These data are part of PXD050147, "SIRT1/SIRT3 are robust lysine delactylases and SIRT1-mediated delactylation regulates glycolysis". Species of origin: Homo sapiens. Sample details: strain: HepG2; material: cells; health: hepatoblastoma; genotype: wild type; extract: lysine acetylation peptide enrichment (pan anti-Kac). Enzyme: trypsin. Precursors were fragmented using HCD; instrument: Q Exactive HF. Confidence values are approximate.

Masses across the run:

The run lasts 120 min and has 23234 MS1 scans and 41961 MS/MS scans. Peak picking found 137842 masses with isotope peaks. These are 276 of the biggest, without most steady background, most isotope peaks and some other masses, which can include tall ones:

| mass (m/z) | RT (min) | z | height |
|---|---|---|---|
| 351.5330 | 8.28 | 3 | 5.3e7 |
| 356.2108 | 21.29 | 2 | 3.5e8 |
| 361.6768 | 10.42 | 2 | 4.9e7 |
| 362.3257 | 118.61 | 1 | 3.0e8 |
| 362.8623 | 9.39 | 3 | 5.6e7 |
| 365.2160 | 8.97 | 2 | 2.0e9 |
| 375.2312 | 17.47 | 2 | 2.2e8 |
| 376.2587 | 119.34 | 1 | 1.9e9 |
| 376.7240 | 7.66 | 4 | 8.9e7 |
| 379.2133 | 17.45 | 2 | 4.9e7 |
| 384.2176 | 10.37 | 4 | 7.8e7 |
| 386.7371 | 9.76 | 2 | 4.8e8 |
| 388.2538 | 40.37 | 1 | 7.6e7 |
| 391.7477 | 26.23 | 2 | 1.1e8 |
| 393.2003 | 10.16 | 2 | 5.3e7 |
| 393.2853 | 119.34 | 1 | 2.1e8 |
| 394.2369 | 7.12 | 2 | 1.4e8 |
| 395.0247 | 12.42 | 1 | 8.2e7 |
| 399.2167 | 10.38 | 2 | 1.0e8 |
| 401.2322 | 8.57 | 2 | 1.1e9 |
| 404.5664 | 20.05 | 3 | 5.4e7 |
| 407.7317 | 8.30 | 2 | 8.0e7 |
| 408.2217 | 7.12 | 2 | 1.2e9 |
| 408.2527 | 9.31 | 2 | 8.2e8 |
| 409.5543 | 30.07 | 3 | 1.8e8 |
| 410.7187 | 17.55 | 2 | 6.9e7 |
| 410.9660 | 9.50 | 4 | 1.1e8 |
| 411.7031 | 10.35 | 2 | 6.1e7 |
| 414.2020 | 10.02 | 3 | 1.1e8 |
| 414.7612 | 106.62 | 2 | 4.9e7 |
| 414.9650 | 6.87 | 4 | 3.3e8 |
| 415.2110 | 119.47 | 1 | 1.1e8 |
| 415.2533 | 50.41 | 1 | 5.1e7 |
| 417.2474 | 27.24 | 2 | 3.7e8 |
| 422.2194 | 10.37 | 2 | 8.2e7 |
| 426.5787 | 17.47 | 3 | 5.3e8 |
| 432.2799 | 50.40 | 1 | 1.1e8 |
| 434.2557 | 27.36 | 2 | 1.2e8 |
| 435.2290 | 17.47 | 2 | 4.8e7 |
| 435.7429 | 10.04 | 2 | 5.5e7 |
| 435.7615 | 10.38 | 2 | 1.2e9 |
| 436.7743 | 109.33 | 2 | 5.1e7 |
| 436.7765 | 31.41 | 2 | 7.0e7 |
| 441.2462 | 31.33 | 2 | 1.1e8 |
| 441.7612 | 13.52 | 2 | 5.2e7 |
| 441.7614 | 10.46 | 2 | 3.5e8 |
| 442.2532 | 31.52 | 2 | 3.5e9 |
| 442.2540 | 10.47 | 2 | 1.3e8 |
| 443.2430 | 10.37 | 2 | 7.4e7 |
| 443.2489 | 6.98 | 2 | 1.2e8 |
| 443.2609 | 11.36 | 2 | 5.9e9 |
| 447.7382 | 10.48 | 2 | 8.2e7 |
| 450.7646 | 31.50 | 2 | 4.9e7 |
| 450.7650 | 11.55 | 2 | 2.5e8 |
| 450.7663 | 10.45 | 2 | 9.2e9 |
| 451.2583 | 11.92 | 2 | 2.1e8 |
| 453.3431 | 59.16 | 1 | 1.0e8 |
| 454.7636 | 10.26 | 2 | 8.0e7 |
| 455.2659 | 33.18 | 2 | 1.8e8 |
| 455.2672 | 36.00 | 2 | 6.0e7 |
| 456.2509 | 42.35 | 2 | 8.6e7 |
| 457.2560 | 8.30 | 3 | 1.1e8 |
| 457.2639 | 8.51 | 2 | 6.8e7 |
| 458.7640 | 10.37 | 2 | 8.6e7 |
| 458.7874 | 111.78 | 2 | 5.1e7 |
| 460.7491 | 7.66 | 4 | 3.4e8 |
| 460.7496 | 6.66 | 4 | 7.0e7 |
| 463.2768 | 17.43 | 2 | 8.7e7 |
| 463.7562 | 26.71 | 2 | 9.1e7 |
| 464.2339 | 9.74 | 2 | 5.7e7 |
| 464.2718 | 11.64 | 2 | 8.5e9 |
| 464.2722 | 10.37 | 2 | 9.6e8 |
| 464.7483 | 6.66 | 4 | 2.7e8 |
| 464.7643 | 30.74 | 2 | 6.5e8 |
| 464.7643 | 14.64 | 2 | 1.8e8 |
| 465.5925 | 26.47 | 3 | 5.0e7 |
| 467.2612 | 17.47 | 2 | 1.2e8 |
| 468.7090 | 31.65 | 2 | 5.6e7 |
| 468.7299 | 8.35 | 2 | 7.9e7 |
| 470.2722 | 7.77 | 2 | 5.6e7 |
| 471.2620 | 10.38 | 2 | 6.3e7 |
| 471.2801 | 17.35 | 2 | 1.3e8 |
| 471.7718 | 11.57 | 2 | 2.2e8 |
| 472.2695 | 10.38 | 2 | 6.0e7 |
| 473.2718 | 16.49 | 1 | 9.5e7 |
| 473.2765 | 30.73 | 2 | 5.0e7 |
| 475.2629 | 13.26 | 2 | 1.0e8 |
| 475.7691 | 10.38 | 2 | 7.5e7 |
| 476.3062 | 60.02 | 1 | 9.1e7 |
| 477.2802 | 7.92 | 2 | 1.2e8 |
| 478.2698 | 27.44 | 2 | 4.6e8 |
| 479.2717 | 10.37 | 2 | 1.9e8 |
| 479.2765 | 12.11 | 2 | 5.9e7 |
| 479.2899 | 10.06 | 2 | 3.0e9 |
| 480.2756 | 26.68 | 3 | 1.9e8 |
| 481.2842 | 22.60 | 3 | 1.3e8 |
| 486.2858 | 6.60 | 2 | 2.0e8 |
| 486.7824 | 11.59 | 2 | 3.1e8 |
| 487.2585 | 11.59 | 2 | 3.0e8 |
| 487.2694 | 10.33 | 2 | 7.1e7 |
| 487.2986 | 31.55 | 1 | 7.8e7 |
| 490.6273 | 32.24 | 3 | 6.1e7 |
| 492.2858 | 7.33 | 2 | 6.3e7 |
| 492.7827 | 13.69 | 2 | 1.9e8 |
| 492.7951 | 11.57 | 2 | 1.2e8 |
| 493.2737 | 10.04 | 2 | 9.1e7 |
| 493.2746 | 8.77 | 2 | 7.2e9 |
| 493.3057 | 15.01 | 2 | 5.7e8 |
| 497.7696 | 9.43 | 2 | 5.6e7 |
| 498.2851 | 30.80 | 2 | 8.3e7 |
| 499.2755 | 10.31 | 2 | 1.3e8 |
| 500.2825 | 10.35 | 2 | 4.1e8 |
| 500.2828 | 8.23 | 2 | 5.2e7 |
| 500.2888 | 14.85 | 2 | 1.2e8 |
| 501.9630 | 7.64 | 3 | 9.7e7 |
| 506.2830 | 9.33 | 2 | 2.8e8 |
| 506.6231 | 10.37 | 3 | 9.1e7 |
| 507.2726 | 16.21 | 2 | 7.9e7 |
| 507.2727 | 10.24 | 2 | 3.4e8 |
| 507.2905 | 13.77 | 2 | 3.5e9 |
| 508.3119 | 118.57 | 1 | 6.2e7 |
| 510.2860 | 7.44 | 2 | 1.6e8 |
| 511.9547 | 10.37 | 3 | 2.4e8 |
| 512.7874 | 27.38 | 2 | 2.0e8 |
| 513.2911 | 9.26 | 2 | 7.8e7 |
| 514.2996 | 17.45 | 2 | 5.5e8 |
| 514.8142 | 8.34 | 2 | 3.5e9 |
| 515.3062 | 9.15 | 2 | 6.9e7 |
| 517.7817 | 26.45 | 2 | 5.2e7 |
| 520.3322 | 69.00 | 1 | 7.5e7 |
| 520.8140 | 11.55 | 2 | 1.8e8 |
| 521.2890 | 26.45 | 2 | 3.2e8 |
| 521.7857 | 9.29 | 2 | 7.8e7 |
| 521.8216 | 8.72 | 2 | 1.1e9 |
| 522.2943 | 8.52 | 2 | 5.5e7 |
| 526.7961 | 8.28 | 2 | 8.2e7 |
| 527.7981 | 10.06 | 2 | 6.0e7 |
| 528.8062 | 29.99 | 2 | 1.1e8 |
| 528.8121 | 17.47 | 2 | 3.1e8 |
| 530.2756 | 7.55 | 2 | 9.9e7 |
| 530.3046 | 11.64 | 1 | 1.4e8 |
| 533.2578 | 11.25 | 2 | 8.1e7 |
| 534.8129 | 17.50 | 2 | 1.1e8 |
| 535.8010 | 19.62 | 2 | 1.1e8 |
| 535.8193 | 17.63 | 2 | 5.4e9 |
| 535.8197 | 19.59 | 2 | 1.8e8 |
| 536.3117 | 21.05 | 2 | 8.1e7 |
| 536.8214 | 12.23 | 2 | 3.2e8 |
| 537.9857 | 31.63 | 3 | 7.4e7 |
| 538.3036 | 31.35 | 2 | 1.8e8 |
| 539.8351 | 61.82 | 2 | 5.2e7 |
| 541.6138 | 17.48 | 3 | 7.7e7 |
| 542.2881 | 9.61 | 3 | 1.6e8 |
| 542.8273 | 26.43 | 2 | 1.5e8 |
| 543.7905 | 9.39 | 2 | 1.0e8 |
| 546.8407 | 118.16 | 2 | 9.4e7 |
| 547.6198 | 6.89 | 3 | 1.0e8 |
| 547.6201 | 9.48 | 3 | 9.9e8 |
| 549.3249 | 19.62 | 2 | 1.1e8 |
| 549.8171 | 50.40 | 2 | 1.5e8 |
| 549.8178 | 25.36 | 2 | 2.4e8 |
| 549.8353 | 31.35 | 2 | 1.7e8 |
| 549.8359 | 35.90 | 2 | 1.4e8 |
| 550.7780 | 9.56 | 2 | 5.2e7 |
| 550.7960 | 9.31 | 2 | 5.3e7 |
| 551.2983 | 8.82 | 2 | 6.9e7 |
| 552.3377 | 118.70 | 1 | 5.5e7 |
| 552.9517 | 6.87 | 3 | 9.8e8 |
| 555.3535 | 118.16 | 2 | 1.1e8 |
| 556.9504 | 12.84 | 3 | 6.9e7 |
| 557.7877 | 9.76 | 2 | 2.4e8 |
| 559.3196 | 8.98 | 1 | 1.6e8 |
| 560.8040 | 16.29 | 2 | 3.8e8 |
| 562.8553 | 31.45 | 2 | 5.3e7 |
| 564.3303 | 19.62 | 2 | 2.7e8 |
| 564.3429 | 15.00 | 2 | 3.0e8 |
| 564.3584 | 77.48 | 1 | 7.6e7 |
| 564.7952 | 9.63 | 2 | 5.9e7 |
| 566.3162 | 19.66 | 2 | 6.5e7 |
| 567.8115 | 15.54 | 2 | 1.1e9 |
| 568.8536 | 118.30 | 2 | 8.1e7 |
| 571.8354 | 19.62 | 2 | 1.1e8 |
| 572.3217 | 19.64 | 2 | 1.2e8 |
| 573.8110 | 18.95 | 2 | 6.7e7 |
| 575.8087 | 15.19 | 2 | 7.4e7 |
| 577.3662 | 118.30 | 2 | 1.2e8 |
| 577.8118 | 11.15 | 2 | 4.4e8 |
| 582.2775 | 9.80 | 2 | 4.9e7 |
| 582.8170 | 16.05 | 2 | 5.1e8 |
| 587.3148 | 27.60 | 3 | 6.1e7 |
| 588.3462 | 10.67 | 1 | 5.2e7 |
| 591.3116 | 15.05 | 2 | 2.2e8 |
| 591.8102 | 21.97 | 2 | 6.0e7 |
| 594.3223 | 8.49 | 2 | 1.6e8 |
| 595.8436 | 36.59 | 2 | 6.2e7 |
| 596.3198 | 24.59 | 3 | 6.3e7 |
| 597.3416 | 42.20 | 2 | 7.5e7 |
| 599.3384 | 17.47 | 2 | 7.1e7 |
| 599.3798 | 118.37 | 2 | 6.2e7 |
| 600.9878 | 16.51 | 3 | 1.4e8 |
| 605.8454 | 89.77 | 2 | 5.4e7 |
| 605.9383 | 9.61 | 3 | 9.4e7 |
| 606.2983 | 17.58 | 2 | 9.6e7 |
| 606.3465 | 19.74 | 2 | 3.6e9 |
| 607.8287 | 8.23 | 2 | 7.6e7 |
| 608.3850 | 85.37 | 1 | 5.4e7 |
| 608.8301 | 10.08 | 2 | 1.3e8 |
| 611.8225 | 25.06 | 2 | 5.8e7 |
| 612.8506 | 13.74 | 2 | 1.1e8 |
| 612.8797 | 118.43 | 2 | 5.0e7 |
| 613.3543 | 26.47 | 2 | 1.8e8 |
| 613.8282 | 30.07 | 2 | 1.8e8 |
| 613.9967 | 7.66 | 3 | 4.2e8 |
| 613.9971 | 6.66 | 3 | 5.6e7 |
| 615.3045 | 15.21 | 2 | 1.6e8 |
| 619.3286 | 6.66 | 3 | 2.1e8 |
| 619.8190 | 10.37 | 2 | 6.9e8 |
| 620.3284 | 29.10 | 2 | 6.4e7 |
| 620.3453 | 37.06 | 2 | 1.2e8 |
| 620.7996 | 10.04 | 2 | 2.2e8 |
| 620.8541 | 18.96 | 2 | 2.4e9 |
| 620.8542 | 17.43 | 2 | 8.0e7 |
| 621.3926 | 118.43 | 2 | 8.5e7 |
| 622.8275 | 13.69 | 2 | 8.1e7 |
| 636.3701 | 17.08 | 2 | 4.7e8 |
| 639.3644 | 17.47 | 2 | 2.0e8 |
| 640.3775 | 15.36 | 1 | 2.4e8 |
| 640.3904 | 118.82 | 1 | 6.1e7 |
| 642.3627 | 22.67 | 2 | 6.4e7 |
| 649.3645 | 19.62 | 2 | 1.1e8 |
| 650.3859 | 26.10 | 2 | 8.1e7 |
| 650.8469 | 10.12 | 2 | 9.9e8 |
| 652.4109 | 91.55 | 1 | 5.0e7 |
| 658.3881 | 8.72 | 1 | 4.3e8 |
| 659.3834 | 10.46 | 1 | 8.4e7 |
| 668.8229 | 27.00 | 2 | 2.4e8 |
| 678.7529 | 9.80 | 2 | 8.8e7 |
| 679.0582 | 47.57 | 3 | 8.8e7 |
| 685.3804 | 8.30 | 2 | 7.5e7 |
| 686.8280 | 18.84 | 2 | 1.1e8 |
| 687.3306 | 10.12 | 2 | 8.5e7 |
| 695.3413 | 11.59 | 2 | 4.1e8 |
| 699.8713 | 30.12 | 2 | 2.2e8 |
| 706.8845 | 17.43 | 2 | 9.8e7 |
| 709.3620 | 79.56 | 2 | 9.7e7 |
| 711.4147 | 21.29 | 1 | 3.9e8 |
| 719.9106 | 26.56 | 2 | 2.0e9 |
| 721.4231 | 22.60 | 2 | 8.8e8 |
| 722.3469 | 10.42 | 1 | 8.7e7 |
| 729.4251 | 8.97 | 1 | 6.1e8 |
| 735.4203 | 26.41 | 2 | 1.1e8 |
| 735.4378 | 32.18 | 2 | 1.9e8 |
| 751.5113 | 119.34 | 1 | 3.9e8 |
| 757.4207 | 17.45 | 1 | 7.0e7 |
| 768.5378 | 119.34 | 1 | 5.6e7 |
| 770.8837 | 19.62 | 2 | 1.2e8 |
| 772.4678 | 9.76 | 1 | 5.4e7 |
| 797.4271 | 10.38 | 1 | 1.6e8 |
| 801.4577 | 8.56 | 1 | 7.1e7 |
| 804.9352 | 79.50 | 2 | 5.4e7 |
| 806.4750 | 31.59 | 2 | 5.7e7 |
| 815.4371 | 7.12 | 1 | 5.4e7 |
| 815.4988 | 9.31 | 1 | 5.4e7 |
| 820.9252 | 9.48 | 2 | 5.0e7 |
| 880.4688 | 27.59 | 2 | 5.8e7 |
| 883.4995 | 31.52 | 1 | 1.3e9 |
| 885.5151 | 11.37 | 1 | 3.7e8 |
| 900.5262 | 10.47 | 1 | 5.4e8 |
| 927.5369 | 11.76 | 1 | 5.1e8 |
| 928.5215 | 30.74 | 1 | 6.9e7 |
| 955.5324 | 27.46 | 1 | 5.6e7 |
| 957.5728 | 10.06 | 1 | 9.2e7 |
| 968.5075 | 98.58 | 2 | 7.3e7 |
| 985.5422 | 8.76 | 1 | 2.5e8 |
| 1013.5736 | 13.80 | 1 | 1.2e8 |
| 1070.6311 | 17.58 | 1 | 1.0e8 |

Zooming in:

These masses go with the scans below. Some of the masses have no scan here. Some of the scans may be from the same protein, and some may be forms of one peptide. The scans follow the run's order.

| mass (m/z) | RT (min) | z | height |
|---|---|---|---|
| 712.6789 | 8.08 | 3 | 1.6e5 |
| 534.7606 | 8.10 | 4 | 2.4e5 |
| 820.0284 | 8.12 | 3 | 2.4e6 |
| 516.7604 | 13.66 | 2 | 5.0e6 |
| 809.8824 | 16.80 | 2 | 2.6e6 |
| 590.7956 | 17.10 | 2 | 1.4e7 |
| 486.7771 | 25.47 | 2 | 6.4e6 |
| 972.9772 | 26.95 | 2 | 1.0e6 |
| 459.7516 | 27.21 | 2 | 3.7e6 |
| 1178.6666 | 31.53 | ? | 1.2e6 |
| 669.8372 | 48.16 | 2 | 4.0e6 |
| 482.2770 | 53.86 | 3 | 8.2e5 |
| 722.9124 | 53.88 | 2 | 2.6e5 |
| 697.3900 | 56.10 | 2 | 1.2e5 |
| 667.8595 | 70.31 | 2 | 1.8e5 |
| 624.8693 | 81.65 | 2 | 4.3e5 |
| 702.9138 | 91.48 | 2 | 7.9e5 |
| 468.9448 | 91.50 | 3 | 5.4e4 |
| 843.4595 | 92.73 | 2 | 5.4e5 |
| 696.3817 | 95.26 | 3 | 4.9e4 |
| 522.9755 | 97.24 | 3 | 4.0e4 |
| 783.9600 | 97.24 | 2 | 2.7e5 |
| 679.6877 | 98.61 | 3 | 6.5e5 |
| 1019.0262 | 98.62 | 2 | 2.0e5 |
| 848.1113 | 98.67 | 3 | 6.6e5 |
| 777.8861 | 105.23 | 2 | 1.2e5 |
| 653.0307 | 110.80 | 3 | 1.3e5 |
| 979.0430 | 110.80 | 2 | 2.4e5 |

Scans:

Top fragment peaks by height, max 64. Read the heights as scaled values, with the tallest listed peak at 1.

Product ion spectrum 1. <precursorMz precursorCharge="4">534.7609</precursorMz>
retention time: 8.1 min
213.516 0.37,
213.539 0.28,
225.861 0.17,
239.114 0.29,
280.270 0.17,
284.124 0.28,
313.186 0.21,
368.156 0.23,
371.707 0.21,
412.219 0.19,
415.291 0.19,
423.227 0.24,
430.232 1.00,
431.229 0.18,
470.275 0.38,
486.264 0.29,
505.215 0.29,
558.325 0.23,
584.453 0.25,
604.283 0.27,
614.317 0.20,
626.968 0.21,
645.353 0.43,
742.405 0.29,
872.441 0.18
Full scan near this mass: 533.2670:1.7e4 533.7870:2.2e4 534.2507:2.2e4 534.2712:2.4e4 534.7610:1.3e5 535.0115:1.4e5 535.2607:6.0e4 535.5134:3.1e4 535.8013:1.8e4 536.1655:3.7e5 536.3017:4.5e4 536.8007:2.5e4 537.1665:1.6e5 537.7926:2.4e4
Suggested sequence: THEHVSEK(ac)TSESPSKPGEK
Estimated confidence: probable
From: Isoform 5 of Calpastatin (CAST, P20810-5)
Fragment assignments: [(430.232, "y(4)"), (645.353, "y(6)"), (505.215, "b(4)"), (742.405, "y(7)"), (239.114, "b(2)"), (284.124, "int PGE"), (604.283, "b(5)"), (558.325, "y(5)"), (368.156, "b(3)"), (313.186, "int PSK"), (371.707, "y(7)++"), (412.219, "y(4)-H2O")]

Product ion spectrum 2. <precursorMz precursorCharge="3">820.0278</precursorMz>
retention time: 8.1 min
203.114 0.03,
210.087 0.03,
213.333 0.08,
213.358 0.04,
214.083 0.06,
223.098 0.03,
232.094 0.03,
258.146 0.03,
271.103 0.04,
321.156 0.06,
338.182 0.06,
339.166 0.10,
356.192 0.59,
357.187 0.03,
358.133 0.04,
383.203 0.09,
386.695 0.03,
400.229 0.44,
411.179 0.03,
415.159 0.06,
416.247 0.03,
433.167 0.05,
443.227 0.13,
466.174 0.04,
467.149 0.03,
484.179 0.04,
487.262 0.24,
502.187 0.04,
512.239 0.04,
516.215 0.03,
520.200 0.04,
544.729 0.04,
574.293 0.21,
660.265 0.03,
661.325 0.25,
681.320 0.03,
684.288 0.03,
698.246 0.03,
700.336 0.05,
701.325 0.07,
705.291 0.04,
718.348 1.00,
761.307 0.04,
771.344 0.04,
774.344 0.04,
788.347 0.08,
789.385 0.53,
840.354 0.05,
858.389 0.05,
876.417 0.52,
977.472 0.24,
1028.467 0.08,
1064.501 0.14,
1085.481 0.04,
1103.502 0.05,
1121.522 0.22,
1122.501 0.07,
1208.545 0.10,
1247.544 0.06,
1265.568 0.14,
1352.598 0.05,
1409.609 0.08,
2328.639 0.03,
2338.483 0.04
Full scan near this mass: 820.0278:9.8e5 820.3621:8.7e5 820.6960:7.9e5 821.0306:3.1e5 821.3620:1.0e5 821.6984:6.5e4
Suggested sequence: NAK(ac)SSGNSSSSGSGSGSTSAGSSSPGAR
Estimated confidence: secure
From: Aspartyl/asparaginyl beta-hydroxylase (ASPH, Q12797)
Fragment assignments: [(718.348, "y(8)"), (356.192, "b(3)"), (789.385, "y(9)"), (876.417, "y(10)"), (400.229, "y(4)"), (661.325, "y(7)"), (487.262, "y(5)"), (977.472, "y(11)"), (1121.522, "y(13)"), (574.293, "y(6)"), (1265.568, "y(15)"), (1064.501, "y(12)"), (443.227, "b(4)"), (1208.545, "y(14)"), (339.166, "b(3)-NH3"), (383.203, "y(4)-NH3"), (788.347, "b(8)"), (1409.609, "y(17)"), (701.325, "b(7)"), (214.083, "int SSG-H2O"), (338.182, "b(3)-H2O"), (1247.544, "y(15)-H2O"), (700.336, "y(8)-H2O"), (1103.502, "y(13)-H2O"), (1352.598, "y(16)"), (512.239, "b(5)-H2O"), (544.729, "b(12)-H2O++"), (516.215, "b(11)-H2O++"), (258.146, "int K(ac)S"), (232.094, "int SSG"), (660.265, "b(15)-H2O++"), (684.288, "b(7)-NH3")]

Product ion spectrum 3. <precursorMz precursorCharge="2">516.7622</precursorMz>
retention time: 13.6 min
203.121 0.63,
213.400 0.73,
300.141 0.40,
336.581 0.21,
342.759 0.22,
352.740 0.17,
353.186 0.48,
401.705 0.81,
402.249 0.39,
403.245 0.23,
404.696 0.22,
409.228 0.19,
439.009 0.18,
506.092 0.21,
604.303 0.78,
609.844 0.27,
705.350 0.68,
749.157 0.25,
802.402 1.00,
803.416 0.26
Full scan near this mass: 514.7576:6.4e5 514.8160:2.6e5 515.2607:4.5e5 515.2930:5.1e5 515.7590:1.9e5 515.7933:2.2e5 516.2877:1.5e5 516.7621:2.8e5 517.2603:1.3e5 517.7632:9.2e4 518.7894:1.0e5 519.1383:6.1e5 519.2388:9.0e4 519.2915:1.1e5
Suggested sequence: MVPTSDK(ac)GR
Estimated confidence: secure
From: Elongation factor 2 (EEF2, P13639)
Fragment assignments: [(802.402, "y(7)"), (401.705, "y(7)++"), (604.303, "y(5)"), (705.350, "y(6)"), (203.121, "a(2)"), (402.249, "y(3)")]

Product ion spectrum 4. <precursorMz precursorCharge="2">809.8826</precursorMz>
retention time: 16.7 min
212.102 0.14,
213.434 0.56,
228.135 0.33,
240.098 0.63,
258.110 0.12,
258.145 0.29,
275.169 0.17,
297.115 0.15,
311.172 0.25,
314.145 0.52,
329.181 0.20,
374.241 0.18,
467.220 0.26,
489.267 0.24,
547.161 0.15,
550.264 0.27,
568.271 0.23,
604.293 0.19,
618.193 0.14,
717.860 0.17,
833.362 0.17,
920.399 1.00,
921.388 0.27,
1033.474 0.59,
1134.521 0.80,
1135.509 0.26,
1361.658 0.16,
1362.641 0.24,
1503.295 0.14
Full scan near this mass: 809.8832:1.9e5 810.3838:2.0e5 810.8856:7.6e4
Suggested sequence: EQGK(ac)TISNDDDVQK
Estimated confidence: secure
From: Nuclear receptor coactivator 3 (NCOA3, Q9Y6Q9)
Fragment assignments: [(920.399, "y(8)"), (1134.521, "y(10)"), (240.098, "b(2)-H2O"), (1033.474, "y(9)"), (228.135, "int GK(ac)"), (258.145, "y(2)-NH3"), (467.220, "b(4)-H2O"), (311.172, "int GK(ac)T-H2O"), (489.267, "y(4)"), (568.271, "b(5)-H2O"), (329.181, "int GK(ac)T"), (604.293, "y(5)"), (374.241, "y(3)"), (833.362, "y(7)"), (275.169, "y(2)"), (1361.658, "y(12)"), (297.115, "b(3)-H2O"), (258.110, "b(2)")]

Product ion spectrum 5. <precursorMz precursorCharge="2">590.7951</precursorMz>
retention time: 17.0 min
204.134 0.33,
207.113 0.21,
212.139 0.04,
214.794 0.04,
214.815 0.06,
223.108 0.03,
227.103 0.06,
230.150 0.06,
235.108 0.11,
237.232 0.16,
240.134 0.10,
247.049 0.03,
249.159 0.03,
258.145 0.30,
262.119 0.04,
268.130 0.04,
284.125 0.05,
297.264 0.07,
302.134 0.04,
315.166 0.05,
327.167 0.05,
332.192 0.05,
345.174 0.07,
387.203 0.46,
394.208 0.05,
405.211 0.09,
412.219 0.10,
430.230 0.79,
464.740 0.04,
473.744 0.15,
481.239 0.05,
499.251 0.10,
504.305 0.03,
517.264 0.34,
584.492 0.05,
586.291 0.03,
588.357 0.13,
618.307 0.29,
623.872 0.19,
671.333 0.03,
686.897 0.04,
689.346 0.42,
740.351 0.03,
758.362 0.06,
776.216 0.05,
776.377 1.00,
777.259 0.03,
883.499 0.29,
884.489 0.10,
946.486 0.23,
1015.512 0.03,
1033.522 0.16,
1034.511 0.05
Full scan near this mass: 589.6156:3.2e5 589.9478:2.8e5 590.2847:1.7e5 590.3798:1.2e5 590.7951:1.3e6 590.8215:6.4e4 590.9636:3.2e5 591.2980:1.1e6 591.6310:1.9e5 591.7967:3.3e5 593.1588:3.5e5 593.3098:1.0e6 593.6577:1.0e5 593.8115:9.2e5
Suggested sequence: FSK(ac)SATSPEGK
Estimated confidence: secure
From: Elongation factor 2 (EEF2, P13639)
Fragment assignments: [(776.377, "y(8)"), (430.230, "y(4)"), (387.203, "b(3)-H2O"), (689.346, "y(7)"), (517.264, "y(5)"), (204.134, "y(2)"), (258.145, "int SK(ac)"), (618.307, "y(6)"), (946.486, "y(9)"), (207.113, "a(2)"), (1033.522, "y(10)"), (473.744, "y(9)++"), (235.108, "b(2)"), (240.134, "int SK(ac)-H2O"), (412.219, "y(4)-H2O"), (499.251, "y(5)-H2O"), (405.211, "b(3)"), (345.174, "y(7)++"), (758.362, "y(8)-H2O"), (227.103, "int PE"), (230.150, "int SK(ac)-CO"), (315.166, "y(3)-H2O"), (284.125, "int PEG"), (464.740, "y(9)-H2O++"), (1015.512, "y(10)-H2O"), (671.333, "y(7)-H2O")]

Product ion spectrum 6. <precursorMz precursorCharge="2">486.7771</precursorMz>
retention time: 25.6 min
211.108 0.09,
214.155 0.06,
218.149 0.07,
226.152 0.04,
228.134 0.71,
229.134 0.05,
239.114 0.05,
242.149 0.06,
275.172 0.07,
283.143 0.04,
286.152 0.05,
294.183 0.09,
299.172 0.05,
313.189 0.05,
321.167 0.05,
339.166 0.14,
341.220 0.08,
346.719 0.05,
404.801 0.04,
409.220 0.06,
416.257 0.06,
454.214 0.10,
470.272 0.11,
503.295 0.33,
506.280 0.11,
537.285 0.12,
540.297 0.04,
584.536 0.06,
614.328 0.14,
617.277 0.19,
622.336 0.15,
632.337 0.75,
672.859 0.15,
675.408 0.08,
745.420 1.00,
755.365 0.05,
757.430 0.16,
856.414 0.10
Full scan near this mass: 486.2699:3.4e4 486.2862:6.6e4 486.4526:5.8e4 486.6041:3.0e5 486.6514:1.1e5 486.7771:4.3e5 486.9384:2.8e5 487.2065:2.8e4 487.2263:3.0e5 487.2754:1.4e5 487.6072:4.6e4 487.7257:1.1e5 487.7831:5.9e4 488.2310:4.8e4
Suggested sequence: NIIEEKAR
Estimated confidence: uncertain
Fragment assignments: [(745.420, "y(6)"), (632.337, "y(5)"), (228.134, "b(2)"), (503.295, "y(4)"), (614.328, "y(5)-H2O"), (211.108, "b(2)-NH3"), (341.220, "b(3)")]

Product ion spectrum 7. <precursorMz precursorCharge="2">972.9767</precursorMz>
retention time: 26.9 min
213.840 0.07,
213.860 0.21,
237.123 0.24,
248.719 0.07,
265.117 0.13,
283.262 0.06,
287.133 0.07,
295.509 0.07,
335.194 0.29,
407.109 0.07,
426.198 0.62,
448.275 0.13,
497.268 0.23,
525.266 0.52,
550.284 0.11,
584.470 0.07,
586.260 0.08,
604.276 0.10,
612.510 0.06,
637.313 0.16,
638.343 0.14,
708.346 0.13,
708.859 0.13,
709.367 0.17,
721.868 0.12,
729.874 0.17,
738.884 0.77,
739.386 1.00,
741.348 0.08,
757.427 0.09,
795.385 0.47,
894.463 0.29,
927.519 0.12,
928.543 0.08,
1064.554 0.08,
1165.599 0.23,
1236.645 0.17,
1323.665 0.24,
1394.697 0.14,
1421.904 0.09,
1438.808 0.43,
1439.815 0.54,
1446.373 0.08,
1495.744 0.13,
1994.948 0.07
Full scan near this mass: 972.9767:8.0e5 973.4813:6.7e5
Suggested sequence: TYAGGTASATK(ac)VSASSGATSK
Estimated confidence: secure
From: Isoform 5 of Calpastatin (CAST, P20810-5)
Fragment assignments: [(739.386, "y(16)-H2O++"), (795.385, "y(9)"), (335.194, "y(3)"), (894.463, "y(10)"), (1323.665, "y(14)"), (237.123, "a(2)"), (1165.599, "y(12)"), (1236.645, "y(13)"), (637.313, "y(7)"), (1394.697, "y(15)"), (265.117, "b(2)"), (708.346, "y(8)"), (1495.744, "y(16)"), (550.284, "y(6)"), (604.276, "b(7)-H2O"), (1064.554, "y(11)"), (287.133, "int AGGT")]

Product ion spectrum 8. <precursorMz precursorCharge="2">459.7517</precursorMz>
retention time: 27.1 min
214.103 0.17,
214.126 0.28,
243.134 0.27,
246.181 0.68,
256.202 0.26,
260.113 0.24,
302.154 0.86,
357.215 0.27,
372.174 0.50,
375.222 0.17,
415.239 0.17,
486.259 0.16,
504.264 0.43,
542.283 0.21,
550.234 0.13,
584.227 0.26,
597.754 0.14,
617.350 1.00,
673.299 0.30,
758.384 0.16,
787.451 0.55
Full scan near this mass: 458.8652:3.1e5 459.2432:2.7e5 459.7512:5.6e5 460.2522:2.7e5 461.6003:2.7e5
Suggested sequence: MK(ac)IEEVK
Estimated confidence: secure
From: RuvB-like 1 (RUVBL1, Q9Y265)
Fragment assignments: [(617.350, "y(5)"), (302.154, "b(2)"), (246.181, "y(2)"), (787.451, "y(6)"), (372.174, "int IEE"), (504.264, "y(4)"), (357.215, "y(3)-H2O"), (243.134, "int IE"), (542.283, "int K(ac)IEE"), (375.222, "y(3)"), (415.239, "b(3)"), (486.259, "y(4)-H2O")]

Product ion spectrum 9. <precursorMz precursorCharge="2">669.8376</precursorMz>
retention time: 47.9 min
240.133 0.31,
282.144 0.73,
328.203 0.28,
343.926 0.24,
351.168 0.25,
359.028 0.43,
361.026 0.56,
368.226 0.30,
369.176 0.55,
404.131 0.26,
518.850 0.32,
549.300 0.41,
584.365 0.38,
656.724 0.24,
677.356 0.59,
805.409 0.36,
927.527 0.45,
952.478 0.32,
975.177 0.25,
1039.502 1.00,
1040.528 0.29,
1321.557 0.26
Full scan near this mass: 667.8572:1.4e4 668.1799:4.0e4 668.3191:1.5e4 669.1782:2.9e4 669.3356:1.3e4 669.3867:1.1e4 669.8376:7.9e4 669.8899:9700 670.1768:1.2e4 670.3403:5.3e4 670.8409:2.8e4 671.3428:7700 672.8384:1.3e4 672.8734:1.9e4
Suggested sequence: (ac)-SK(ac)SFQQSSLSR
Estimated confidence: secure
From: Matrin-3 (MATR3, P43243)
Fragment assignments: [(1039.502, "y(9)"), (282.144, "b(2)-H2O"), (677.356, "y(6)"), (369.176, "b(3)-H2O"), (549.300, "y(5)"), (805.409, "y(7)"), (952.478, "y(8)")]

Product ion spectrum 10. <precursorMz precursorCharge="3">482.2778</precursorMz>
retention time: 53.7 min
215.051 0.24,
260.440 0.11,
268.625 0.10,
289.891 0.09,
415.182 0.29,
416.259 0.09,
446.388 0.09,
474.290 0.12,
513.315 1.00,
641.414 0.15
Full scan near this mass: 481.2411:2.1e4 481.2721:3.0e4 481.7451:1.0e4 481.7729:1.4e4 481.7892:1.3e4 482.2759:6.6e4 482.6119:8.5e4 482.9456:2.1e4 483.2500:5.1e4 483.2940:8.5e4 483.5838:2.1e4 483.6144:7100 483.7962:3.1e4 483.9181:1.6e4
Suggested sequence: K(ac)EDLYLKPIQR
Estimated confidence: probable
Close rivals: (ac)-KEDLYLKPIQR - outside chance
From: Elongation factor 2 (EEF2, P13639)
Fragment assignments (top candidate): [(513.315, "y(4)"), (415.182, "b(3)"), (641.414, "y(5)"), (416.259, "y(3)")]

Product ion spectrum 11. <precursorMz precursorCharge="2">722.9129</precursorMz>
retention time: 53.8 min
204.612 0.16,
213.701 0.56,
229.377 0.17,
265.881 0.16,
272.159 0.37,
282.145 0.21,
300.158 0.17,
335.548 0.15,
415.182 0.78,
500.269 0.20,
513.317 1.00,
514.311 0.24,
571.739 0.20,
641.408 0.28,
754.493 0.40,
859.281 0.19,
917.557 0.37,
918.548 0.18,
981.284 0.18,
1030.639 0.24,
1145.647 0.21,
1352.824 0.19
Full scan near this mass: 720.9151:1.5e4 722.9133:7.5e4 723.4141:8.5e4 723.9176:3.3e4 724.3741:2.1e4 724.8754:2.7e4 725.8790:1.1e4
The same neutral mass as scan 10, at another charge and at about the same time. Shared peaks include that scan's b(3), y(4) and y(5).
Suggested sequence: K(ac)EDLYLKPIQR
Estimated confidence: secure
From: Elongation factor 2 (EEF2, P13639)
Fragment assignments: [(513.317, "y(4)"), (415.182, "b(3)"), (754.493, "y(6)"), (272.159, "a(2)"), (917.557, "y(7)"), (641.408, "y(5)"), (1030.639, "y(8)"), (282.145, "b(2)-H2O"), (300.158, "b(2)")]

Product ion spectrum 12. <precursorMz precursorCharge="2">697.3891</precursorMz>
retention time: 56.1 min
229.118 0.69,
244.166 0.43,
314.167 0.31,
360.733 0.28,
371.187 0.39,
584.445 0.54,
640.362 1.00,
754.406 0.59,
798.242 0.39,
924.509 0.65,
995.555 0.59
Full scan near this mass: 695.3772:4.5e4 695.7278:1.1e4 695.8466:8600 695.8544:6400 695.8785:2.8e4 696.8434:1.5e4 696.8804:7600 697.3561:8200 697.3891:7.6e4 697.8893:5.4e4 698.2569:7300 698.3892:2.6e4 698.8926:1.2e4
Suggested sequence: VAVEAK(ac)NPADLPK
Estimated confidence: probable
From: Elongation factor 2 (EEF2, P13639)
Fragment assignments: [(640.362, "b(6)"), (229.118, "int VE"), (924.509, "y(8)"), (754.406, "b(7)"), (995.555, "y(9)"), (244.166, "y(2)")]

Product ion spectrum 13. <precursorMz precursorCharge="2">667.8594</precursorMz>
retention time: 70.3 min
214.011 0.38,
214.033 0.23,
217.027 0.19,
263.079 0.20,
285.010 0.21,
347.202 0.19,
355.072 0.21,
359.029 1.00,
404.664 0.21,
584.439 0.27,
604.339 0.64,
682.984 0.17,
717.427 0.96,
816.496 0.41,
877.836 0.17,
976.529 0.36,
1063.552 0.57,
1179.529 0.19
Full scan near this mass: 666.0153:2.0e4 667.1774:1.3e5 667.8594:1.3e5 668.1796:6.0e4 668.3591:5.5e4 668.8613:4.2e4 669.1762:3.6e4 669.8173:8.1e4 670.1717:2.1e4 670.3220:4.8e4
Suggested sequence: SALSC(cam)VISK(ac)TAR
Estimated confidence: secure
From: Tyrosine-protein kinase BAZ1B (BAZ1B, Q9UIG0)
Fragment assignments: [(717.427, "y(6)"), (604.339, "y(5)"), (1063.552, "y(9)"), (816.496, "y(7)"), (976.529, "y(8)"), (347.202, "y(3)")]

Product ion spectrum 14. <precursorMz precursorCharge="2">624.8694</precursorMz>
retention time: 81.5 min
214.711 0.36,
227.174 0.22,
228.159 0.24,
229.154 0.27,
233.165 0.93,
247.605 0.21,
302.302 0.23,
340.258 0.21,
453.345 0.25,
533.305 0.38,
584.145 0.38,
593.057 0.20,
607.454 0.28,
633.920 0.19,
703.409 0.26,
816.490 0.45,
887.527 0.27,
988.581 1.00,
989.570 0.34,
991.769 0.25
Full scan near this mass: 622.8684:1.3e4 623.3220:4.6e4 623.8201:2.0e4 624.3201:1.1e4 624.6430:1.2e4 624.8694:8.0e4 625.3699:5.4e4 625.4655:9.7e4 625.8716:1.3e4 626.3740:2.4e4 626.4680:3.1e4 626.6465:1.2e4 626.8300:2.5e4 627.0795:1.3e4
Suggested sequence: FITALK(ac)STGLR
Estimated confidence: secure
From: Glutaminase kidney isoform, mitochondrial (GLS, O94925)
Fragment assignments: [(988.581, "y(9)"), (233.165, "a(2)"), (816.490, "y(7)"), (533.305, "y(5)"), (887.527, "y(8)"), (703.409, "y(6)")]

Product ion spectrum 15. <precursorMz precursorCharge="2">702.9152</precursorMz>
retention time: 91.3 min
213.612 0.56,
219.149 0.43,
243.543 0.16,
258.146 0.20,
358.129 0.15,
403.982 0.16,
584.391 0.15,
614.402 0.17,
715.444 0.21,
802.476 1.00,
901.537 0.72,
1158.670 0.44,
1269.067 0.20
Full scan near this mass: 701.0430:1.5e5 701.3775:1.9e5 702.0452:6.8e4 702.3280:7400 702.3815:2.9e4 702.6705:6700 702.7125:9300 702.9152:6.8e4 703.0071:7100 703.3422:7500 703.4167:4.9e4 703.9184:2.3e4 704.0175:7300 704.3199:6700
Suggested sequence: VFSGLVSTGLK(ac)VR
Estimated confidence: probable
From: Elongation factor 2 (EEF2, P13639)
Fragment assignments: [(802.476, "y(7)"), (901.537, "y(8)"), (1158.670, "y(11)"), (219.149, "a(2)"), (715.444, "y(6)"), (258.146, "int SGL"), (614.402, "y(5)")]

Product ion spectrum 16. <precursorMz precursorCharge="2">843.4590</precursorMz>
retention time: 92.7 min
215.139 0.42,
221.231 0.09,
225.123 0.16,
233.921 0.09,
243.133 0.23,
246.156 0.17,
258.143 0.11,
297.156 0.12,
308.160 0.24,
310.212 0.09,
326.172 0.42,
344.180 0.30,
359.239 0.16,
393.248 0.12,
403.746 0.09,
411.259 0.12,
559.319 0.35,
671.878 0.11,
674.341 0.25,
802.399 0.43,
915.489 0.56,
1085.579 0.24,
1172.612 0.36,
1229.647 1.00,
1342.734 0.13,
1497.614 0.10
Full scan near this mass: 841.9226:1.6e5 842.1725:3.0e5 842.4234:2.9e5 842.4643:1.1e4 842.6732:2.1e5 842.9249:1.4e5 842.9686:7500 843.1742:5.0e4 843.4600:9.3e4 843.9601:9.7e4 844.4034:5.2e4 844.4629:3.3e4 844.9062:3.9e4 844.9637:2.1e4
Suggested sequence: ELTIGSK(ac)LQDAEIAR
Estimated confidence: secure
From: Protein S100-A6 (S100A6, P06703)
Fragment assignments: [(1229.647, "y(11)"), (915.489, "y(8)"), (802.399, "y(7)"), (215.139, "a(2)"), (326.172, "b(3)-H2O"), (1172.612, "y(10)"), (559.319, "y(5)"), (344.180, "b(3)"), (674.341, "y(6)"), (1085.579, "y(9)"), (243.133, "b(2)"), (246.156, "y(2)"), (225.123, "b(2)-H2O"), (359.239, "y(3)"), (1342.734, "y(12)"), (258.143, "int SK(ac)"), (671.878, "y(12)++")]

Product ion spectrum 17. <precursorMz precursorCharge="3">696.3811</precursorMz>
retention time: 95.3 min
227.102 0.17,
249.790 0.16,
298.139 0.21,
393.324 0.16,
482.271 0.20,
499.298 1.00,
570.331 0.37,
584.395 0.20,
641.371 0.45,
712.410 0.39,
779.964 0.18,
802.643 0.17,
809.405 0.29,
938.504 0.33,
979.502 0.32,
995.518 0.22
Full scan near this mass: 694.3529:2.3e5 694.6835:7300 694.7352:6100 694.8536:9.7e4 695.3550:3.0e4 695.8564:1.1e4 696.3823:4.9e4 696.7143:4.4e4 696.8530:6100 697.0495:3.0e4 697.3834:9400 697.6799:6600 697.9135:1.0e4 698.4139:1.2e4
Suggested sequence: LPGEGNAGLLGLGPEAAAPGK(ac)R
Estimated confidence: probable
From: Bromodomain-containing protein 2 (BRD2, P25440)
Fragment assignments: [(499.298, "y(4)"), (641.371, "y(6)"), (712.410, "y(7)"), (570.331, "y(5)"), (938.504, "y(9)"), (979.502, "b(11)"), (809.405, "b(9)"), (995.518, "y(10)"), (298.139, "int PEA"), (482.271, "y(4)-NH3"), (227.102, "int PE")]

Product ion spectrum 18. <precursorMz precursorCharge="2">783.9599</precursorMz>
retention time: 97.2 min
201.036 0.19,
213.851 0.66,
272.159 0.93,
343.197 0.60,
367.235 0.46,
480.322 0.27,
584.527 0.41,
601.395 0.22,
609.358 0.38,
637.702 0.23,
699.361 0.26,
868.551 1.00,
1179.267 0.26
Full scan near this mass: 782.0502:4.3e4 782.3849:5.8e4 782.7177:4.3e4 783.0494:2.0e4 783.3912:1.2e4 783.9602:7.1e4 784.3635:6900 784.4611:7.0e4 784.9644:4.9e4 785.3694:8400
Suggested sequence: TK(ac)AENIPAVVIEIK
Estimated confidence: probable
From: Proton-coupled zinc antiporter SLC30A1 (SLC30A1, Q9Y6M5)
Fragment assignments: [(868.551, "y(8)"), (272.159, "b(2)"), (343.197, "b(3)"), (367.235, "int PAVV"), (609.358, "int PAVVIE"), (699.361, "b(6)"), (601.395, "y(5)")]

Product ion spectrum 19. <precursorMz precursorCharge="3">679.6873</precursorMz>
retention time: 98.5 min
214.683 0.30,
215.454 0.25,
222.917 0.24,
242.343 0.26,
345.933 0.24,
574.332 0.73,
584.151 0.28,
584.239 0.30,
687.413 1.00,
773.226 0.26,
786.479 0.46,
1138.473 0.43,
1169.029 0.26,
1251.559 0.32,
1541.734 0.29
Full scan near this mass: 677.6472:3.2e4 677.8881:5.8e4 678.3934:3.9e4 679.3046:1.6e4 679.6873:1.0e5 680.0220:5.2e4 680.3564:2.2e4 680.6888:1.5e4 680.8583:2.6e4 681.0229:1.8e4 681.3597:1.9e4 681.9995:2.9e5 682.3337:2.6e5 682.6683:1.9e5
Suggested sequence: APPVDDAEVDELVLQTK(ac)R
Estimated confidence: uncertain
From: Tyrosine-protein kinase BAZ1B (BAZ1B, Q9UIG0), if the peptide is right
Fragment assignments: [(687.413, "y(5)"), (574.332, "y(4)"), (786.479, "y(6)"), (1138.473, "b(11)"), (1251.559, "b(12)")]

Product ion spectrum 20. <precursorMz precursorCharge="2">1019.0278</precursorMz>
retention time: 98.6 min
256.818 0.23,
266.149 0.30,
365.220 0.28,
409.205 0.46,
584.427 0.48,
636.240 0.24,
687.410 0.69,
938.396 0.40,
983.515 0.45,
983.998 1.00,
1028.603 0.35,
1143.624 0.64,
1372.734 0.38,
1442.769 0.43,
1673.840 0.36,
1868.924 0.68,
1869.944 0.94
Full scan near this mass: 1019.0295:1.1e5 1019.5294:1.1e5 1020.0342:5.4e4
Suggested sequence: APPVDDAEVDELVLQTK(ac)R
Estimated confidence: probable
From: Tyrosine-protein kinase BAZ1B (BAZ1B, Q9UIG0)
Fragment assignments: [(687.410, "y(5)"), (1868.924, "y(16)"), (1143.624, "y(9)"), (409.205, "int PPVD"), (983.515, "y(17)++"), (1442.769, "y(12)"), (1028.603, "y(8)"), (266.149, "b(3)"), (365.220, "b(4)")]

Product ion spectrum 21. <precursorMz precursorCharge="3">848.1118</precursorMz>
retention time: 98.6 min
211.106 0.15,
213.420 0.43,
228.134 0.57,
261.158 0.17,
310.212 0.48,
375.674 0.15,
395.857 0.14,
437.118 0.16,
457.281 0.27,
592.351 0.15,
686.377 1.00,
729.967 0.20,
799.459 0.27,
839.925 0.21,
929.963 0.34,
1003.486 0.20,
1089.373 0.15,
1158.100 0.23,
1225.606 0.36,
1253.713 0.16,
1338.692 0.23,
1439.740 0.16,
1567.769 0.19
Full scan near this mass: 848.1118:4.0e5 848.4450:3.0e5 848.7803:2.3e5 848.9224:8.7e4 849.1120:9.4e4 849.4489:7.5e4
Suggested sequence: GK(ac)PVIFYQQTLSDSHLPEEALK
Estimated confidence: probable
From: Centrosome-associated protein ALMS1 (ALMS1, Q8TCU4)
Fragment assignments: [(686.377, "y(6)"), (228.134, "b(2)"), (310.212, "int PVI"), (1225.606, "y(11)"), (929.963, "y(16)++"), (799.459, "y(7)"), (457.281, "int PVIF"), (1338.692, "y(12)"), (1158.100, "y(20)++"), (839.925, "y(15)-NH3++"), (261.158, "int IF"), (1439.740, "y(13)"), (211.106, "b(2)-NH3")]

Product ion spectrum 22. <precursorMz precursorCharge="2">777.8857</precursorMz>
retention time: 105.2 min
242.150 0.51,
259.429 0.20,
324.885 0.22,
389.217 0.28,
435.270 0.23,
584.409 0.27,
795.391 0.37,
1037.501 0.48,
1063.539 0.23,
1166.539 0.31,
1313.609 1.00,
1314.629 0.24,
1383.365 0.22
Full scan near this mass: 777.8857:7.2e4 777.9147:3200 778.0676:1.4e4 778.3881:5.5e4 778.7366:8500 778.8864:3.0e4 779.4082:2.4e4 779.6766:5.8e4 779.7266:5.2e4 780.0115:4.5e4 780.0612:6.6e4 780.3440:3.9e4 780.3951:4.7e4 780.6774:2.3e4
Suggested sequence: AK(ac)FEELNMDLFR
Estimated confidence: probable
Close rivals: (ac)-AKFEELNMDLFR - outside chance
From: Endoplasmic reticulum chaperone BiP (HSPA5, P11021)
Fragment assignments (top candidate): [(1313.609, "y(10)"), (242.150, "b(2)"), (1037.501, "y(8)"), (795.391, "y(6)"), (1166.539, "y(9)"), (389.217, "b(3)"), (435.270, "y(3)")]

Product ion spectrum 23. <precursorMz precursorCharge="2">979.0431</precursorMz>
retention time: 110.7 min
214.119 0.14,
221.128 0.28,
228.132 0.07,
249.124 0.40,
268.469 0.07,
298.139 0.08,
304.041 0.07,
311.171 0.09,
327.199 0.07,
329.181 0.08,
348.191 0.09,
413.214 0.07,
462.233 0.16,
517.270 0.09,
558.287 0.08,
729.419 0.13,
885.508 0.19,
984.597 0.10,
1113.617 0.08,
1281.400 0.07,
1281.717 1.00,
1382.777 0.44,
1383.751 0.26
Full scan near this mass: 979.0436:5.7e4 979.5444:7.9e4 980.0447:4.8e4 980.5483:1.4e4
Suggested sequence: TFVNITPAEVGVLVGK(ac)DR
Estimated confidence: secure
From: Profilin-1 (PFN1, P07737)
Fragment assignments: [(1281.717, "y(12)"), (1382.777, "y(13)"), (249.124, "b(2)"), (221.128, "a(2)"), (885.508, "y(8)"), (462.233, "b(4)"), (214.119, "int VN"), (729.419, "y(6)"), (984.597, "y(9)"), (517.270, "y(4)"), (311.171, "int NIT-H2O"), (348.191, "b(3)"), (558.287, "b(5)-NH3"), (1113.617, "y(10)"), (329.181, "int NIT"), (298.139, "int PAE"), (228.132, "int NI"), (327.199, "int VNI")]

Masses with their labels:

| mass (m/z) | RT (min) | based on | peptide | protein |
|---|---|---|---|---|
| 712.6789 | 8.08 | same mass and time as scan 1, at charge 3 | THEHVSEK(ac)TSESPSKPGEK | CAST |
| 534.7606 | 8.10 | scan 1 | THEHVSEK(ac)TSESPSKPGEK | CAST |
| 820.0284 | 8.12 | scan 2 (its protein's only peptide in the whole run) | NAK(ac)SSGNSSSSGSGSGSTSAGSSSPGAR | ASPH (rests on one peptide) |
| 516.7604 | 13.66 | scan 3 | MVPTSDK(ac)GR | EEF2 |
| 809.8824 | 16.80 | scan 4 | EQGK(ac)TISNDDDVQK | NCOA3 |
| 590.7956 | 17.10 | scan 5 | FSK(ac)SATSPEGK | EEF2 |
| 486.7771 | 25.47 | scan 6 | NIIEEKAR (uncertain) | - |
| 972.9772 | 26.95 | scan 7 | TYAGGTASATK(ac)VSASSGATSK | CAST |
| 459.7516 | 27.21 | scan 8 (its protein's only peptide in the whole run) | MK(ac)IEEVK | RUVBL1 (rests on one peptide) |
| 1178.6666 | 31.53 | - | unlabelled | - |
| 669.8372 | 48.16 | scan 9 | (ac)-SK(ac)SFQQSSLSR | MATR3 |
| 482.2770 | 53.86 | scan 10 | K(ac)EDLYLKPIQR (site uncertain) | EEF2 |
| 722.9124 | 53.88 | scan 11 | K(ac)EDLYLKPIQR | EEF2 |
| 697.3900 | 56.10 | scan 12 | VAVEAK(ac)NPADLPK | EEF2 |
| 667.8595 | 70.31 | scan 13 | SALSC(cam)VISK(ac)TAR | BAZ1B |
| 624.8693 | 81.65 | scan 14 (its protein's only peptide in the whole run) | FITALK(ac)STGLR | GLS (rests on one peptide) |
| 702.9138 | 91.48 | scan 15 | VFSGLVSTGLK(ac)VR | EEF2 |
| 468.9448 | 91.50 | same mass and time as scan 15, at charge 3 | VFSGLVSTGLK(ac)VR | EEF2 |
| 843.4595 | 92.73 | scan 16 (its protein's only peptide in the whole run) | ELTIGSK(ac)LQDAEIAR | S100A6 (rests on one peptide) |
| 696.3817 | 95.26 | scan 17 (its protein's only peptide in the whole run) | LPGEGNAGLLGLGPEAAAPGK(ac)R | BRD2 (rests on one peptide) |
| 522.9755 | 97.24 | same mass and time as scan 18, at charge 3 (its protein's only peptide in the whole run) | TK(ac)AENIPAVVIEIK | SLC30A1 (rests on one peptide) |
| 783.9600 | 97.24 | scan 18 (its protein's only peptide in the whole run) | TK(ac)AENIPAVVIEIK | SLC30A1 (rests on one peptide) |
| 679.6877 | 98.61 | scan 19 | APPVDDAEVDELVLQTK(ac)R (uncertain) | BAZ1B, if the peptide is right |
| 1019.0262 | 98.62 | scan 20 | APPVDDAEVDELVLQTK(ac)R | BAZ1B |
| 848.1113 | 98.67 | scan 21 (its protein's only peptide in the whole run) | GK(ac)PVIFYQQTLSDSHLPEEALK | ALMS1 (rests on one peptide) |
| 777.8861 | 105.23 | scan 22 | AK(ac)FEELNMDLFR (site uncertain) | HSPA5 |
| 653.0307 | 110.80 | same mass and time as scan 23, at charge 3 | TFVNITPAEVGVLVGK(ac)DR | PFN1 |
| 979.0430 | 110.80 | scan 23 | TFVNITPAEVGVLVGK(ac)DR | PFN1 |

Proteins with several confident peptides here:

- Scans 1 and 7: 2 peptides of Isoform 5 of Calpastatin (CAST, P20810-5). These scans cover residues 23-41 and 60-80 of its 756 residues.
- Scans 3, 5, 10, 11, 12 and 15: 5 peptides of Elongation factor 2 (EEF2, P13639). These scans cover residues 273-283, 401-409, 416-428, 439-449 and 507-519 of its 858 residues.
- Scans 13 and 20: 2 peptides of Tyrosine-protein kinase BAZ1B (BAZ1B, Q9UIG0). These scans cover residues 493-504 and 1319-1336 of its 1483 residues. Scan 19 may belong here too.